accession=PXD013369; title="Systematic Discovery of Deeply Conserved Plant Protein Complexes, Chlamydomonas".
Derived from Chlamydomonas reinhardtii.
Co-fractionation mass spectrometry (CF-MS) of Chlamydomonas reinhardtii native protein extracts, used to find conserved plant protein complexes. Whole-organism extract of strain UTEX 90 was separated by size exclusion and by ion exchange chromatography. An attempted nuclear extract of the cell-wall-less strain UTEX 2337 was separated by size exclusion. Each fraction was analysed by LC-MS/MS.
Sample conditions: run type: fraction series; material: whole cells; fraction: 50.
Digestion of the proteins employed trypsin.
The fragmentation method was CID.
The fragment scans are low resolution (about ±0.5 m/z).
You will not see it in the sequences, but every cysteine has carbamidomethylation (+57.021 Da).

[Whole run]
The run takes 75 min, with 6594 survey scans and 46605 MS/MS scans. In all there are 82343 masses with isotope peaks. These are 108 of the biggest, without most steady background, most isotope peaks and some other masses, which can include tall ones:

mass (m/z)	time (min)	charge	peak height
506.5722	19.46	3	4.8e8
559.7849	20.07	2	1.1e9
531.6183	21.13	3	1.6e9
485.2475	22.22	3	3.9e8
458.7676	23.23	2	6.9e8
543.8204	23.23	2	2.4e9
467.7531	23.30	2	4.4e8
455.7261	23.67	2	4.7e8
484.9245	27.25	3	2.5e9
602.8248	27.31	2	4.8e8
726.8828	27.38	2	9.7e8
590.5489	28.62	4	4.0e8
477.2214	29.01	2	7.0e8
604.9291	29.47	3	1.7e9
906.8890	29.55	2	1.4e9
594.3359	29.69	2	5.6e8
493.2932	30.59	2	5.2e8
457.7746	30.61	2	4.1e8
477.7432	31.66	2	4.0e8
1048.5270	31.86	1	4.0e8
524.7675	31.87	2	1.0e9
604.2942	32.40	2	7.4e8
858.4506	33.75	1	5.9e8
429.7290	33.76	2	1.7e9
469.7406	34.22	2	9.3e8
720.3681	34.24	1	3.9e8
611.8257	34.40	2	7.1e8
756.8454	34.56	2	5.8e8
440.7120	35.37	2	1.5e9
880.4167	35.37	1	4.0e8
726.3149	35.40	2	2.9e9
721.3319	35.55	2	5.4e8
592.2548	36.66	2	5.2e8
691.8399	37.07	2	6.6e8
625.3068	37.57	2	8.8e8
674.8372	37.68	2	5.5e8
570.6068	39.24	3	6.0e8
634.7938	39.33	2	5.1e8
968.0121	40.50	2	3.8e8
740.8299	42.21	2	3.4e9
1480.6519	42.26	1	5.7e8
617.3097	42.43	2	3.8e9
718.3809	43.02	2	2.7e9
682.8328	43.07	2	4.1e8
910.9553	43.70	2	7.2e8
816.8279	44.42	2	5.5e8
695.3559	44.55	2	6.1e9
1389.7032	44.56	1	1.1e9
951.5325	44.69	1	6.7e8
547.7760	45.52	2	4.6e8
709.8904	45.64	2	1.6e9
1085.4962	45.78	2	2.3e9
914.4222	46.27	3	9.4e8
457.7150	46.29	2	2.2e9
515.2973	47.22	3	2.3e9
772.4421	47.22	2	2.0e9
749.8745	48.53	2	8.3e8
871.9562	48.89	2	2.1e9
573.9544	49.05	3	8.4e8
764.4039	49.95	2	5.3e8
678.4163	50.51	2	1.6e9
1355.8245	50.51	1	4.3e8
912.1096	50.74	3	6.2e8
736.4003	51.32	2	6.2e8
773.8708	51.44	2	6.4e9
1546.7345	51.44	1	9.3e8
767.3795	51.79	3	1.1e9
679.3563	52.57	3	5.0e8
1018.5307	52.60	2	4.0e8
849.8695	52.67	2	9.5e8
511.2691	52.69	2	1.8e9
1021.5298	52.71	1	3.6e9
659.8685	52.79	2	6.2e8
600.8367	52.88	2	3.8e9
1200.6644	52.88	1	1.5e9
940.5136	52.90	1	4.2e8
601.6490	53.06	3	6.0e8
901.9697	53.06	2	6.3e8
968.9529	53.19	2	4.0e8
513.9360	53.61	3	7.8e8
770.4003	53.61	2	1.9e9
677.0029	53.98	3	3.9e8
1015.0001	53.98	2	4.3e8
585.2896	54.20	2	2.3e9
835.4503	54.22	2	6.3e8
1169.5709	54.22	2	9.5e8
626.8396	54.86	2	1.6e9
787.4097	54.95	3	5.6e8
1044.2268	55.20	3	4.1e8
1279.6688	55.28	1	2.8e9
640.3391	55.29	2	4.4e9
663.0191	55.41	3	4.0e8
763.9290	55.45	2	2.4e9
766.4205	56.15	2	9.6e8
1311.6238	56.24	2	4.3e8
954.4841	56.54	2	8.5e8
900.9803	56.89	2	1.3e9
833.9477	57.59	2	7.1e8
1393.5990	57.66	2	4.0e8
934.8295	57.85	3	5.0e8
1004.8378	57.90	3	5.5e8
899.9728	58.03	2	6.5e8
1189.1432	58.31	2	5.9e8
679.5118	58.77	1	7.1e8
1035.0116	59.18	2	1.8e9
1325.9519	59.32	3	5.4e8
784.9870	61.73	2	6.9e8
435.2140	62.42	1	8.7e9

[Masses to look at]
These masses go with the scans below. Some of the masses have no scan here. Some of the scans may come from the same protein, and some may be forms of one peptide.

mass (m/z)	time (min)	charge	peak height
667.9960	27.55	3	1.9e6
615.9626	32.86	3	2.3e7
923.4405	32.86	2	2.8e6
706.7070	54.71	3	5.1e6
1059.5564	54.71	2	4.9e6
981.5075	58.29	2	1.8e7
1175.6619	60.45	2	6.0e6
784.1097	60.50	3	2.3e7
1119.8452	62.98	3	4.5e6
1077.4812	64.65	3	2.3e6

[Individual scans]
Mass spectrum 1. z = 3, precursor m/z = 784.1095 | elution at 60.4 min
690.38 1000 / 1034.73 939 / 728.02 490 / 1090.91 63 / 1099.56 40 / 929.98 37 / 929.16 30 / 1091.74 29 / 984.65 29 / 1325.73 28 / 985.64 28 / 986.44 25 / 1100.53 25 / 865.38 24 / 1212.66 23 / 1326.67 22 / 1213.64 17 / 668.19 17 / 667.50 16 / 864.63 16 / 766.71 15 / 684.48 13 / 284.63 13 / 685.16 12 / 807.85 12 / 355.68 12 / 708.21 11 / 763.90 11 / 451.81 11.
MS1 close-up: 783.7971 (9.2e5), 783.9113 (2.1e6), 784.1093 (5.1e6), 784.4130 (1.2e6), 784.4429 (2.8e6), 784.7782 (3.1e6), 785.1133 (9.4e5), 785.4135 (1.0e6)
Fragment annotation:
1099.56  y9
1212.66  y10
929.16  y17^2
1090.91  y20^2
1100.53  y9 13C
1213.64  y10 13C
Interpretation: AVLPIENSLGGSIHAVYDLLIR
Reliability: very likely
Close rivals: none
From: Uncharacterized protein (CHLRE_06g261800v5, A0A2K3DMS7)

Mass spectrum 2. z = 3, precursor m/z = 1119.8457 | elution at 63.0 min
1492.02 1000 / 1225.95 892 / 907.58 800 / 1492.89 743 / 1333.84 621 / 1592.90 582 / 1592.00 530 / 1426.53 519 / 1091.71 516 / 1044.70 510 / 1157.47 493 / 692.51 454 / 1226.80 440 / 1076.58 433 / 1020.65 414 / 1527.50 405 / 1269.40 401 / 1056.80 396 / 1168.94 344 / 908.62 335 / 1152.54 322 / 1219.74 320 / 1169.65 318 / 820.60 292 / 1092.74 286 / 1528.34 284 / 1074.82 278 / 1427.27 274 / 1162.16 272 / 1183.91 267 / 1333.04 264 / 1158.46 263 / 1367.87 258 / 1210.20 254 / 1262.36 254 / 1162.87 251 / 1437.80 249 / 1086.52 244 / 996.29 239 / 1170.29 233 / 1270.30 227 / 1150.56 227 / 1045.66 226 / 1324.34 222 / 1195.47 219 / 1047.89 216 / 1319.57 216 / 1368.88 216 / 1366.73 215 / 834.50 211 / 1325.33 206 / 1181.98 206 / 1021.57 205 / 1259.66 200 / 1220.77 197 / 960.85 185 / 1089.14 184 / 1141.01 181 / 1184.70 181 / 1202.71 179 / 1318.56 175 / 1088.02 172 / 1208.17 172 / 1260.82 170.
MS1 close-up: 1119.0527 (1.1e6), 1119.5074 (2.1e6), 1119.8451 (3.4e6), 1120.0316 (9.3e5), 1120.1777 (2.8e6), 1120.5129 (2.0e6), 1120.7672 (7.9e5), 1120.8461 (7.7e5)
Fragment annotation:
692.51  y5
820.60  y6
907.58  y7
1020.65  y8
1091.71  y9
1219.74  y10
1366.73  y11
1437.80  y12
1157.47  y19^2
1262.36  y21^2
834.50  b7
1044.70  b9
960.85  b16^2
996.29  b17^2
1225.95  b21^2
1269.40  b22^2
1426.53  b24^2
1492.02  b25^2
1527.50  b26^2
1592.00  b27^2
1202.71  y10-NH3
1324.34  b23-H2O^2
908.62  y7 13C
1021.57  y8 13C
1045.66  b9 13C
1092.74  y9 13C
1220.77  y10 13C
Interpretation: KACPDFDPLPCDQFEVAFQALSQWMAER with an M+1 precursor
Reliability: very likely
Close rivals: KACPDFDPLPCDQ(+0.98)FEVAFQALSQWMAER (long shot)
Deamidation and a 13C precursor both add about 1 Da.
From: Uncharacterized protein (CHLRE_06g261800v5, A0A2K3DMS7)

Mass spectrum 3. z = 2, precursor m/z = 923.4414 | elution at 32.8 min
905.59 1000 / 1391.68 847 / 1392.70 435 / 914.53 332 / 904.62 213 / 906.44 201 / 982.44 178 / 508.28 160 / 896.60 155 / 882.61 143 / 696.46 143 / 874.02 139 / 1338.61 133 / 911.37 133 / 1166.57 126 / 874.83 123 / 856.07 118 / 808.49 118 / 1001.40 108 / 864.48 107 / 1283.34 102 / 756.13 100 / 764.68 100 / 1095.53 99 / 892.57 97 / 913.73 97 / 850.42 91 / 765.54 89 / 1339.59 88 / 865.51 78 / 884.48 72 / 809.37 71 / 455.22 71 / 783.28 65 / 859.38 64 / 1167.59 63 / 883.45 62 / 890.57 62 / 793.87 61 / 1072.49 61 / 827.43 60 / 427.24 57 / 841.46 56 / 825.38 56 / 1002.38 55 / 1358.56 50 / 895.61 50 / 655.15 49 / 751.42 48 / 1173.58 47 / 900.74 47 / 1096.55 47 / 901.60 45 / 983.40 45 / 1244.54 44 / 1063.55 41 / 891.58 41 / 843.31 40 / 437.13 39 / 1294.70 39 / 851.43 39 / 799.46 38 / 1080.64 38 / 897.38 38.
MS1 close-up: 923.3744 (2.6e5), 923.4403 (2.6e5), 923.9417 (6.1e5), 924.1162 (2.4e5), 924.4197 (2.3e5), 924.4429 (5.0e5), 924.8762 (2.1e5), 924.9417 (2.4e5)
Fragment annotation:
508.28  y4
783.28  y6
911.37  y7
982.44  y8
1095.53  y9
1166.57  y10
1294.70  y11
1391.68  y12
696.46  y12^2
808.49  y14^2
874.02  y15^2
455.22  b4
751.42  b7
864.48  b8
1063.55  b10
1338.61  b12
437.13  b4-H2O
427.24  a4
914.53  parent-H2O^2
983.40  y8 13C
1096.55  y9 13C
1167.59  y10 13C
1339.59  b12 13C
1392.70  y12 13C
Interpretation: VMSHPQALAQCDGYLR
Reliability: near certain
Close rivals: none
From: Uncharacterized protein (CHLRE_06g261800v5, A0A2K3DMS7)

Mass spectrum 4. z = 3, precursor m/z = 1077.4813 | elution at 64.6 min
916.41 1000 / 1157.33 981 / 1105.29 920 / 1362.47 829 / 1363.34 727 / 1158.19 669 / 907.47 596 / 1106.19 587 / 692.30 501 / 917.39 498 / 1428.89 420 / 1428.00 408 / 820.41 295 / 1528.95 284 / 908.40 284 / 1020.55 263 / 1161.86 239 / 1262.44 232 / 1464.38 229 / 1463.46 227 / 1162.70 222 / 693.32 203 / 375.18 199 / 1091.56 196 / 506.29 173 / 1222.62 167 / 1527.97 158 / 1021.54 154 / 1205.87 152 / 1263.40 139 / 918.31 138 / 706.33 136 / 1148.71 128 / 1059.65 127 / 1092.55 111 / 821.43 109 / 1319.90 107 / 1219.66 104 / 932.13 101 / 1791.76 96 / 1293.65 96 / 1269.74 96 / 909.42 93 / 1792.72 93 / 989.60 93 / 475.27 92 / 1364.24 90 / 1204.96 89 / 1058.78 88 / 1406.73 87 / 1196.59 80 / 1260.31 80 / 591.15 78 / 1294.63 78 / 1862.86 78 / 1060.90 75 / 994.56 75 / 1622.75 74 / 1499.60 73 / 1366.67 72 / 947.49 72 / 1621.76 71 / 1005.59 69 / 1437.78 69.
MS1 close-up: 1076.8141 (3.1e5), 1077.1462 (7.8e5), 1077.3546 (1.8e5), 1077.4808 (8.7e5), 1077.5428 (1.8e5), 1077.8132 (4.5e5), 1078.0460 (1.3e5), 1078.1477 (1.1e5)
Fragment annotation:
375.18  y3
506.29  y4
692.30  y5
820.41  y6
907.47  y7
1020.55  y8
1091.56  y9
1219.66  y10
1366.67  y11
1437.78  y12
1157.33  y19^2
1262.44  y21^2
1319.90  y22^2
1499.60  y25^2
591.15  b5
706.33  b6
916.41  b8
1791.76  b15
1862.86  b16
932.13  b16^2
1005.59  b17^2
1105.29  b19^2
1161.86  b20^2
1362.47  b23^2
1428.00  b24^2
1463.46  b25^2
1527.97  b26^2
1260.31  b22-H2O^2
693.32  y5 13C
821.43  y6 13C
908.40  y7 13C
917.39  b8 13C
1021.54  y8 13C
1092.55  y9 13C
1792.72  b15 13C
Interpretation: ACPDFDPLPCDQFEVAFQALSQWMAER with an M+2 precursor
Reliability: very likely
Close rivals: ACPDFDPLPCDQ(+0.98)FEVAFQALSQWMAER with an M+1 precursor (long shot)
Deamidation and a 13C precursor both add about 1 Da.
From: Uncharacterized protein (CHLRE_06g261800v5, A0A2K3DMS7)

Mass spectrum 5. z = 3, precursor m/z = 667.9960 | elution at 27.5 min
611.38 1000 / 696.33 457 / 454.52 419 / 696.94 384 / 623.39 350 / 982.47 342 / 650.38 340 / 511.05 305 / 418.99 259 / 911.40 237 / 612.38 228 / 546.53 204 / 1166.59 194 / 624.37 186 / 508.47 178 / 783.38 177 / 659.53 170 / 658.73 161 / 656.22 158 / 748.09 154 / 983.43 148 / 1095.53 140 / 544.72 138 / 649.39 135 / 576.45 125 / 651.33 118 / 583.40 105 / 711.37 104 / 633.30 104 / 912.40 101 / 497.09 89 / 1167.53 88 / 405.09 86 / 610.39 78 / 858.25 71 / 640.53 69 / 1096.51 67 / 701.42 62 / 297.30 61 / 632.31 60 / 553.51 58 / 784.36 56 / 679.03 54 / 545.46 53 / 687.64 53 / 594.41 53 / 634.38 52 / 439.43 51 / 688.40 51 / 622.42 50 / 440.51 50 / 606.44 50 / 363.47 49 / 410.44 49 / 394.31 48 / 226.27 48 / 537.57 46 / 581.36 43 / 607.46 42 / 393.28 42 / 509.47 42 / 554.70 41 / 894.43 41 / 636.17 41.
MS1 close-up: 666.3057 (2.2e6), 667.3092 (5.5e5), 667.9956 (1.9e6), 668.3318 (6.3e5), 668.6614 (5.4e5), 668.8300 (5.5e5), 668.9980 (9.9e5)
Relative to scan 3, the neutral mass is about 156.10 Da heavier. The peaks in common include that scan's y4, y6, y7, y8, y9, y10 and y12^2. Moved by the same mass: that scan's b4 to 611.38 (b5 here).
Fragment annotation:
226.27  y3^2
508.47  y4
623.39  y5
783.38  y6
911.40  y7
982.47  y8
1095.53  y9
1166.59  y10
696.33  y12^2
611.38  b5
418.99  b7^2
454.52  b8^2
511.05  b9^2
546.53  b10^2
748.09  b13^2
894.43  y7-NH3
594.41  b5-NH3
509.47  y4 13C
612.38  b5 13C
624.37  y5 13C
784.36  y6 13C
912.40  y7 13C
983.43  y8 13C
1096.51  y9 13C
1167.53  y10 13C
Interpretation: RVMSHPQALAQCDGYLR
Reliability: near certain
Close rivals: none
From: Uncharacterized protein (CHLRE_06g261800v5, A0A2K3DMS7)

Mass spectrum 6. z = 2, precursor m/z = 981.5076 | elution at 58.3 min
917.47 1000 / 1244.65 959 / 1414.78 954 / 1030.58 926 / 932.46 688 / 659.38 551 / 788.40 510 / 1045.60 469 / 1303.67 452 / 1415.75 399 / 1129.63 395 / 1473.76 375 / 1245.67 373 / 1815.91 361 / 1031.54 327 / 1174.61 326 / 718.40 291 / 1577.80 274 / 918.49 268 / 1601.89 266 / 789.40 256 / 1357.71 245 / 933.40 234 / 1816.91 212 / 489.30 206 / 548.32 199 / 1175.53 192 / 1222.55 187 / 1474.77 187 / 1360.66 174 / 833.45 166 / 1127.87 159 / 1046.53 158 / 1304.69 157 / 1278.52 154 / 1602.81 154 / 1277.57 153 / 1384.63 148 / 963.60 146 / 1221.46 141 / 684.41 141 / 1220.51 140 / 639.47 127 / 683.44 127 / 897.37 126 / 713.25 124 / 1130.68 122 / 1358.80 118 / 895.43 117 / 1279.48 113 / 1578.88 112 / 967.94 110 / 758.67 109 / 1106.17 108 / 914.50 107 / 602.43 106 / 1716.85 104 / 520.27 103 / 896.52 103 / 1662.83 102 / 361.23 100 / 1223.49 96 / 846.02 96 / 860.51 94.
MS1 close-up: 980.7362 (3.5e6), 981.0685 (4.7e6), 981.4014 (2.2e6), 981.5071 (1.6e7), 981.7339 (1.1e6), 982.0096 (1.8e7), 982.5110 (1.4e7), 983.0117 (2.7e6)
Fragment annotation:
361.23  y3
489.30  y4
602.43  y5
659.38  y6
788.40  y7
917.47  y8
1030.58  y9
1129.63  y10
1244.65  y11
1357.71  y12
1414.78  y13
1577.80  y14
846.02  y15^2
548.32  b5
718.40  b7
833.45  b8
932.46  b9
1045.60  b10
1174.61  b11
1303.67  b12
1360.66  b13
1473.76  b14
1601.89  b15
1716.85  b16
1815.91  b17
914.50  b9-H2O
520.27  a5
789.40  y7 13C
918.49  y8 13C
933.40  b9 13C
1031.54  y9 13C
1046.53  b10 13C
1130.68  y10 13C
1175.53  b11 13C
1245.67  y11 13C
1304.69  b12 13C
1358.80  y12 13C
1415.75  y13 13C
1474.77  b14 13C
1578.88  y14 13C
1602.81  b15 13C
1816.91  b17 13C
Interpretation: AAELYGLDVLEEGIQDVK
Reliability: near certain
Close rivals: none
From: Uncharacterized protein (CHLRE_06g261800v5, A0A2K3DMS7)

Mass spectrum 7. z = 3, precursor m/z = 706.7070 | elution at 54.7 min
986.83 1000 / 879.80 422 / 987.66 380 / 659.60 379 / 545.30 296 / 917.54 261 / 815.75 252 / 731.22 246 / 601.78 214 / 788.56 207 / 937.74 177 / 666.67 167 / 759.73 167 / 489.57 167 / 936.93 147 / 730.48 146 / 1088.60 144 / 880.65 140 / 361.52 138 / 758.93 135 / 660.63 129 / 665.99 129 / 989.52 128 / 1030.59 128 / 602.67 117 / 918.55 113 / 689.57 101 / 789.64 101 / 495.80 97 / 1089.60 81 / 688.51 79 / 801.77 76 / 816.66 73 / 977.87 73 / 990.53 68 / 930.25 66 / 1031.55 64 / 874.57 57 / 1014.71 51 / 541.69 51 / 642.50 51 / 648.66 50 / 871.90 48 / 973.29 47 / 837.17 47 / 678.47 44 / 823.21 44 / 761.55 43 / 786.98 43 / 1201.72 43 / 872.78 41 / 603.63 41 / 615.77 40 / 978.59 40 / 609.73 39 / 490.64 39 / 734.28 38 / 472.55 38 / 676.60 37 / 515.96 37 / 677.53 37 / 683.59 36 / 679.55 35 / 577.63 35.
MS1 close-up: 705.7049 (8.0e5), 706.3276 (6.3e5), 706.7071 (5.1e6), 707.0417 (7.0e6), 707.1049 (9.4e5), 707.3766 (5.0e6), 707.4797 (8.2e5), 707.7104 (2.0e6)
Relative to scan 6, the neutral mass is about 156.10 Da heavier. Shared peaks include that scan's y3, y4, y6, y7, y8 and y9. Moved by the same mass: scan 6's b7 to 874.57 (b8 here), b8 to 989.52 (b9 here), b9 to 1088.60 (b10 here), b10 to 1201.72 (b11 here).
Fragment annotation:
361.52  y3
489.57  y4
659.60  y6
788.56  y7
917.54  y8
1030.59  y9
515.96  y9^2
761.55  b7
874.57  b8
989.52  b9
1088.60  b10
1201.72  b11
601.78  b11^2
665.99  b12^2
730.48  b13^2
758.93  b14^2
815.75  b15^2
879.80  b16^2
986.83  b18^2
642.50  y6-NH3
936.93  b17^2 or y17-H2O^2
490.64  y4 13C
660.63  y6 13C
918.55  y8 13C
990.53  b9 13C
1031.55  y9 13C
1089.60  b10 13C
Interpretation: RAAELYGLDVLEEGIQDVK
Reliability: near certain
Close rivals: none
From: Uncharacterized protein (CHLRE_06g261800v5, A0A2K3DMS7)

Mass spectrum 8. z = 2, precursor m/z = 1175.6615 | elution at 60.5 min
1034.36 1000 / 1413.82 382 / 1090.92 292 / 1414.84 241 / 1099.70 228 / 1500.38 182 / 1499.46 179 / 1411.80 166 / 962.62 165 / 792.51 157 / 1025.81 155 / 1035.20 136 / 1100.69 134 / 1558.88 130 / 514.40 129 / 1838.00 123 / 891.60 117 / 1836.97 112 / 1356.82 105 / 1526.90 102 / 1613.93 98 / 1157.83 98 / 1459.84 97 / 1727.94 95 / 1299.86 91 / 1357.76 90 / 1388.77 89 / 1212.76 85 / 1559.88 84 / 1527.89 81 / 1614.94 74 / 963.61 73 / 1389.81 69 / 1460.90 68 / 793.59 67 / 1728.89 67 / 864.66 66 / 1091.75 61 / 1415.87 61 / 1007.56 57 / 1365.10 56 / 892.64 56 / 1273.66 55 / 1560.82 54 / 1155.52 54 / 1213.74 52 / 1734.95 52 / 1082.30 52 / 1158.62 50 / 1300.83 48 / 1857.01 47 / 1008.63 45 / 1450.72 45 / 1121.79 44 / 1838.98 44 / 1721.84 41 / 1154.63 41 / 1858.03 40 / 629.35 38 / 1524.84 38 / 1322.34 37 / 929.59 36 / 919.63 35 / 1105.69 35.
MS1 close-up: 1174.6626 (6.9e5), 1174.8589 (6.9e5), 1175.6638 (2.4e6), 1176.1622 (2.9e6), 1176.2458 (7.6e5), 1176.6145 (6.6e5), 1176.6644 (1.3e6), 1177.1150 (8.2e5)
The same neutral mass as scan 1, in a different charge state and at about the same time. Recurring here: that scan's y9, y10 and y20^2.
Fragment annotation:
514.40  y4
629.35  y5
792.51  y6
891.60  y7
962.62  y8
1099.70  y9
1212.76  y10
1299.86  y11
1356.82  y12
1413.82  y13
1526.90  y14
1613.93  y15
1727.94  y16
864.66  y16^2
1857.01  y17
1034.36  y19^2
1090.92  y20^2
1388.77  b14
1459.84  b15
1558.88  b16
1721.84  b17
1836.97  b18
919.63  b9-H2O
793.59  y6 13C
892.64  y7 13C
963.61  y8 13C
1100.69  y9 13C
1213.74  y10 13C
1300.83  y11 13C
1357.76  y12 13C
1389.81  b14 13C
1414.84  y13 13C
1460.90  b15 13C
1527.89  y14 13C
1559.88  b16 13C
1614.94  y15 13C
1728.89  y16 13C
1838.00  b18 13C
1858.03  y17 13C
Interpretation: AVLPIENSLGGSIHAVYDLLIR
Reliability: near certain
Close rivals: none
From: Uncharacterized protein (CHLRE_06g261800v5, A0A2K3DMS7)

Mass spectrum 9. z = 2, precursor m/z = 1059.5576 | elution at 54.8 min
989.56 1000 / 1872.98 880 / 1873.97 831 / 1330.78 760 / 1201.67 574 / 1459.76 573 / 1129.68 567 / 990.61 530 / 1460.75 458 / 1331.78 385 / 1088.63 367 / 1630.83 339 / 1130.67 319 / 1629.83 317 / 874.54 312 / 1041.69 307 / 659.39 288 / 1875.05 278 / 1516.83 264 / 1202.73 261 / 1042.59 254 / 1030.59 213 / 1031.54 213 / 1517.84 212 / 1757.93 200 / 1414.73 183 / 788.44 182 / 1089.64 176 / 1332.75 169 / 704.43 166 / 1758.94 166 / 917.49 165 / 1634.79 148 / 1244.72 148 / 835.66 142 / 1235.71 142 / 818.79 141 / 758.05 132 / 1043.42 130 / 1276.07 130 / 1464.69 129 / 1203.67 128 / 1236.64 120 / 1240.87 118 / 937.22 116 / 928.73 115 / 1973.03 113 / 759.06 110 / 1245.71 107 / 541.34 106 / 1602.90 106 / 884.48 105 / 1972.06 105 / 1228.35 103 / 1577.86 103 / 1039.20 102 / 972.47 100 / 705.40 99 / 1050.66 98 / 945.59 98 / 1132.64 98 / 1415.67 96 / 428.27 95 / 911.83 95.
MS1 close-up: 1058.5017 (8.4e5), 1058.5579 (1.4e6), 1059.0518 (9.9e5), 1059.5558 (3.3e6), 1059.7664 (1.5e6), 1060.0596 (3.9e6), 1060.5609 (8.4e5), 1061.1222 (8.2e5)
The same neutral mass as scan 7, at another charge and at about the same time. Recurring here: scan 7's b8, b9, b10, b11, y6, y7, y8 and y9.
Fragment annotation:
659.39  y6
788.44  y7
917.49  y8
1030.59  y9
1129.68  y10
1244.72  y11
1414.73  y13
1577.86  y14
428.27  b4
541.34  b5
704.43  b6
874.54  b8
989.56  b9
1088.63  b10
1201.67  b11
1330.78  b12
1459.76  b13
1516.83  b14
1629.83  b15
1757.93  b16
1872.98  b17
1972.06  b18
937.22  b17^2 or y17-H2O^2
972.47  b9-NH3 or y18-H2O^2
1050.66  parent-H2O^2
705.40  b6 13C
990.61  b9 13C
1089.64  b10 13C
1130.67  y10 13C
1202.73  b11 13C
1245.71  y11 13C
1331.78  b12 13C
1415.67  y13 13C
1460.75  b13 13C
1517.84  b14 13C
1630.83  b15 13C
1758.94  b16 13C
1873.97  b17 13C
1973.03  b18 13C
Interpretation: RAAELYGLDVLEEGIQDVK
Reliability: near certain
Close rivals: none
From: Uncharacterized protein (CHLRE_06g261800v5, A0A2K3DMS7)

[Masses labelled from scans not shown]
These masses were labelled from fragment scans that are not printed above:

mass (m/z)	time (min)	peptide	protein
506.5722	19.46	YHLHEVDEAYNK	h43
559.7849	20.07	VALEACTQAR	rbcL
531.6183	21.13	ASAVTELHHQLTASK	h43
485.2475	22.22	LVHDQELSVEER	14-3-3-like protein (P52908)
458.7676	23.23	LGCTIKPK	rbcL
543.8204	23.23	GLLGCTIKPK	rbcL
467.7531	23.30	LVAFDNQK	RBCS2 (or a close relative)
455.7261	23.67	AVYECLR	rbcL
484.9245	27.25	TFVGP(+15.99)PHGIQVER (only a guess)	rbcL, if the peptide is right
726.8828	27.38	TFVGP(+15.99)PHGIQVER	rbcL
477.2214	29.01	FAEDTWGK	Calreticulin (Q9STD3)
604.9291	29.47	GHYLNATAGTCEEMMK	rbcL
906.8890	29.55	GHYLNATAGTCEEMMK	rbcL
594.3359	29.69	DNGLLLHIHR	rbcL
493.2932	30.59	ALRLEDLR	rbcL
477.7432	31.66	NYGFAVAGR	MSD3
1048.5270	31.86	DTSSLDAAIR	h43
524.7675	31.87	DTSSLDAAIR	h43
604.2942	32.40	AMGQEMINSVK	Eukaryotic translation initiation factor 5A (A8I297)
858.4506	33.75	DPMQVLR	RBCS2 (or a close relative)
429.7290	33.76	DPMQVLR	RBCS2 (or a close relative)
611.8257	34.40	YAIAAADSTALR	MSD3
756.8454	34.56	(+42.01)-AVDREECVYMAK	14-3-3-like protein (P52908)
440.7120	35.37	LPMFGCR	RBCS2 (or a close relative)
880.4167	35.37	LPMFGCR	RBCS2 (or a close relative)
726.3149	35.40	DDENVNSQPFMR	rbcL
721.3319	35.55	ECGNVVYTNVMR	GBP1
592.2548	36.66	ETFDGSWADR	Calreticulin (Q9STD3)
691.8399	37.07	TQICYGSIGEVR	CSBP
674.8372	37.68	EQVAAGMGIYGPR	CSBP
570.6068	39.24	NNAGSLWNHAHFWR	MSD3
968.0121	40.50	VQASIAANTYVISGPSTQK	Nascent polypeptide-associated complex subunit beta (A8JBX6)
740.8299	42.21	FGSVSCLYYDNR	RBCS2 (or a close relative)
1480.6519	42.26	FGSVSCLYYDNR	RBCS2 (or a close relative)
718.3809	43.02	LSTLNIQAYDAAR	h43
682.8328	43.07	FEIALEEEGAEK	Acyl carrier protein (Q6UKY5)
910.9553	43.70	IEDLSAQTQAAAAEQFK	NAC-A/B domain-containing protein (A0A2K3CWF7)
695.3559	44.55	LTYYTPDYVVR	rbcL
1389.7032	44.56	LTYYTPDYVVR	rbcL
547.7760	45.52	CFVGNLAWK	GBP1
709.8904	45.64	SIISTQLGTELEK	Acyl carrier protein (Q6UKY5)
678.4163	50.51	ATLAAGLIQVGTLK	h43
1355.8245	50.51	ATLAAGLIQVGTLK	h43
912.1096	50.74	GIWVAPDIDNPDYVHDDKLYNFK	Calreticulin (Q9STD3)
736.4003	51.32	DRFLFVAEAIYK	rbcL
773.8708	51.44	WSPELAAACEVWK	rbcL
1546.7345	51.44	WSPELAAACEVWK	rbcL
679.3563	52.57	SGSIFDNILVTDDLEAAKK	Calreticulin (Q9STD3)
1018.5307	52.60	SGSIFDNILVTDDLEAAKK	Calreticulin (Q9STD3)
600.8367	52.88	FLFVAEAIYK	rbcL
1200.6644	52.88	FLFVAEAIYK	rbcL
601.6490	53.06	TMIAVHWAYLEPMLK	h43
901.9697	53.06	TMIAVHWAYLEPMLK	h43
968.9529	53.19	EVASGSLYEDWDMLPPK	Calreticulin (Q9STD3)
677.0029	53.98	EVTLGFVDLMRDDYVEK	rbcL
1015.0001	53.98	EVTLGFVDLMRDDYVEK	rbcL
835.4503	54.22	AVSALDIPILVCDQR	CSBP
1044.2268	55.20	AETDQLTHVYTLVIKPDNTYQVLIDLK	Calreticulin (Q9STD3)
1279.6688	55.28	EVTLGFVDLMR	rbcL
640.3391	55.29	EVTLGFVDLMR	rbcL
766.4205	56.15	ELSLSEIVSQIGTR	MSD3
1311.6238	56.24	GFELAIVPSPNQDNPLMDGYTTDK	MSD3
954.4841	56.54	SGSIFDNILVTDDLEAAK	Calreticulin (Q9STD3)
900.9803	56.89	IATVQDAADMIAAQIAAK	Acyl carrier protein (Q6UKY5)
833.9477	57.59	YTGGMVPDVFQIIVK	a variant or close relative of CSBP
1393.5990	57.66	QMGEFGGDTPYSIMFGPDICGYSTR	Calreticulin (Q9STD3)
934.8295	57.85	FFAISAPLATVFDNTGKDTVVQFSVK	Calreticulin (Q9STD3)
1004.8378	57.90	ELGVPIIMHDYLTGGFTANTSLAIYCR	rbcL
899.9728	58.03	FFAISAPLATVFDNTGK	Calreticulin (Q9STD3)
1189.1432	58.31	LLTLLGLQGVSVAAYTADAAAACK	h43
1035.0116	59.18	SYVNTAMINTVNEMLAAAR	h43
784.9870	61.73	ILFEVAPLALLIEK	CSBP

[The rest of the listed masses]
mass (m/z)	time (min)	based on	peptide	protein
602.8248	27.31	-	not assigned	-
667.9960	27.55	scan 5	RVMSHPQALAQCDGYLR	Uncharacterized protein (A0A2K3DMS7)
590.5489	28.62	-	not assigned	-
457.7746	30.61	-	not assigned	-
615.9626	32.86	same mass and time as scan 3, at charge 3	VMSHPQALAQCDGYLR	Uncharacterized protein (A0A2K3DMS7)
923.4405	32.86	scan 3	VMSHPQALAQCDGYLR	Uncharacterized protein (A0A2K3DMS7)
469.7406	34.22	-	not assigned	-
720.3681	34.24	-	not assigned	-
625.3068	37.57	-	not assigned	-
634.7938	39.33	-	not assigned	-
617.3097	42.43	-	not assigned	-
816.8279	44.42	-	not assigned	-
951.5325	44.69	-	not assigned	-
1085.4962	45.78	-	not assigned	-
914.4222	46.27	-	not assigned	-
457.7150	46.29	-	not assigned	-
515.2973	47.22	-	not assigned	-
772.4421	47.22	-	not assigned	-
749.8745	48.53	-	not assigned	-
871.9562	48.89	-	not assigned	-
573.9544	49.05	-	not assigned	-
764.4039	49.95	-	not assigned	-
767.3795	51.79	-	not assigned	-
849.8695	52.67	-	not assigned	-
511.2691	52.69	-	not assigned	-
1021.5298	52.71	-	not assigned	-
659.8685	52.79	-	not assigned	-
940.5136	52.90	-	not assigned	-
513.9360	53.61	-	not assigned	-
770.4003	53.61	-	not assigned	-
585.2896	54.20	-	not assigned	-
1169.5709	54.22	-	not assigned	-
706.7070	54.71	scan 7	RAAELYGLDVLEEGIQDVK	Uncharacterized protein (A0A2K3DMS7)
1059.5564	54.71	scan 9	RAAELYGLDVLEEGIQDVK	Uncharacterized protein (A0A2K3DMS7)
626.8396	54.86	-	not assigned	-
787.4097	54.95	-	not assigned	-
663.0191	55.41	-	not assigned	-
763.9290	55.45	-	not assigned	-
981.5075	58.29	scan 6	AAELYGLDVLEEGIQDVK	Uncharacterized protein (A0A2K3DMS7)
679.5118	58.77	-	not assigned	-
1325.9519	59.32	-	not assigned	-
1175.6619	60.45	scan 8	AVLPIENSLGGSIHAVYDLLIR	Uncharacterized protein (A0A2K3DMS7)
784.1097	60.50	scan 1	AVLPIENSLGGSIHAVYDLLIR	Uncharacterized protein (A0A2K3DMS7)
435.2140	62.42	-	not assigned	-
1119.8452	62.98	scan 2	KACPDFDPLPCDQFEVAFQALSQWMAER with an M+1 precursor	Uncharacterized protein (A0A2K3DMS7)
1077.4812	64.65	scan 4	ACPDFDPLPCDQFEVAFQALSQWMAER with an M+2 precursor	Uncharacterized protein (A0A2K3DMS7)

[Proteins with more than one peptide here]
- Scans 1, 2, 3, 4, 5, 6, 7, 8 and 9: 7 peptides of Uncharacterized protein (CHLRE_06g261800v5, A0A2K3DMS7). These scans cover residues 84-133, 163-179 and 213-231 of its 374 residues.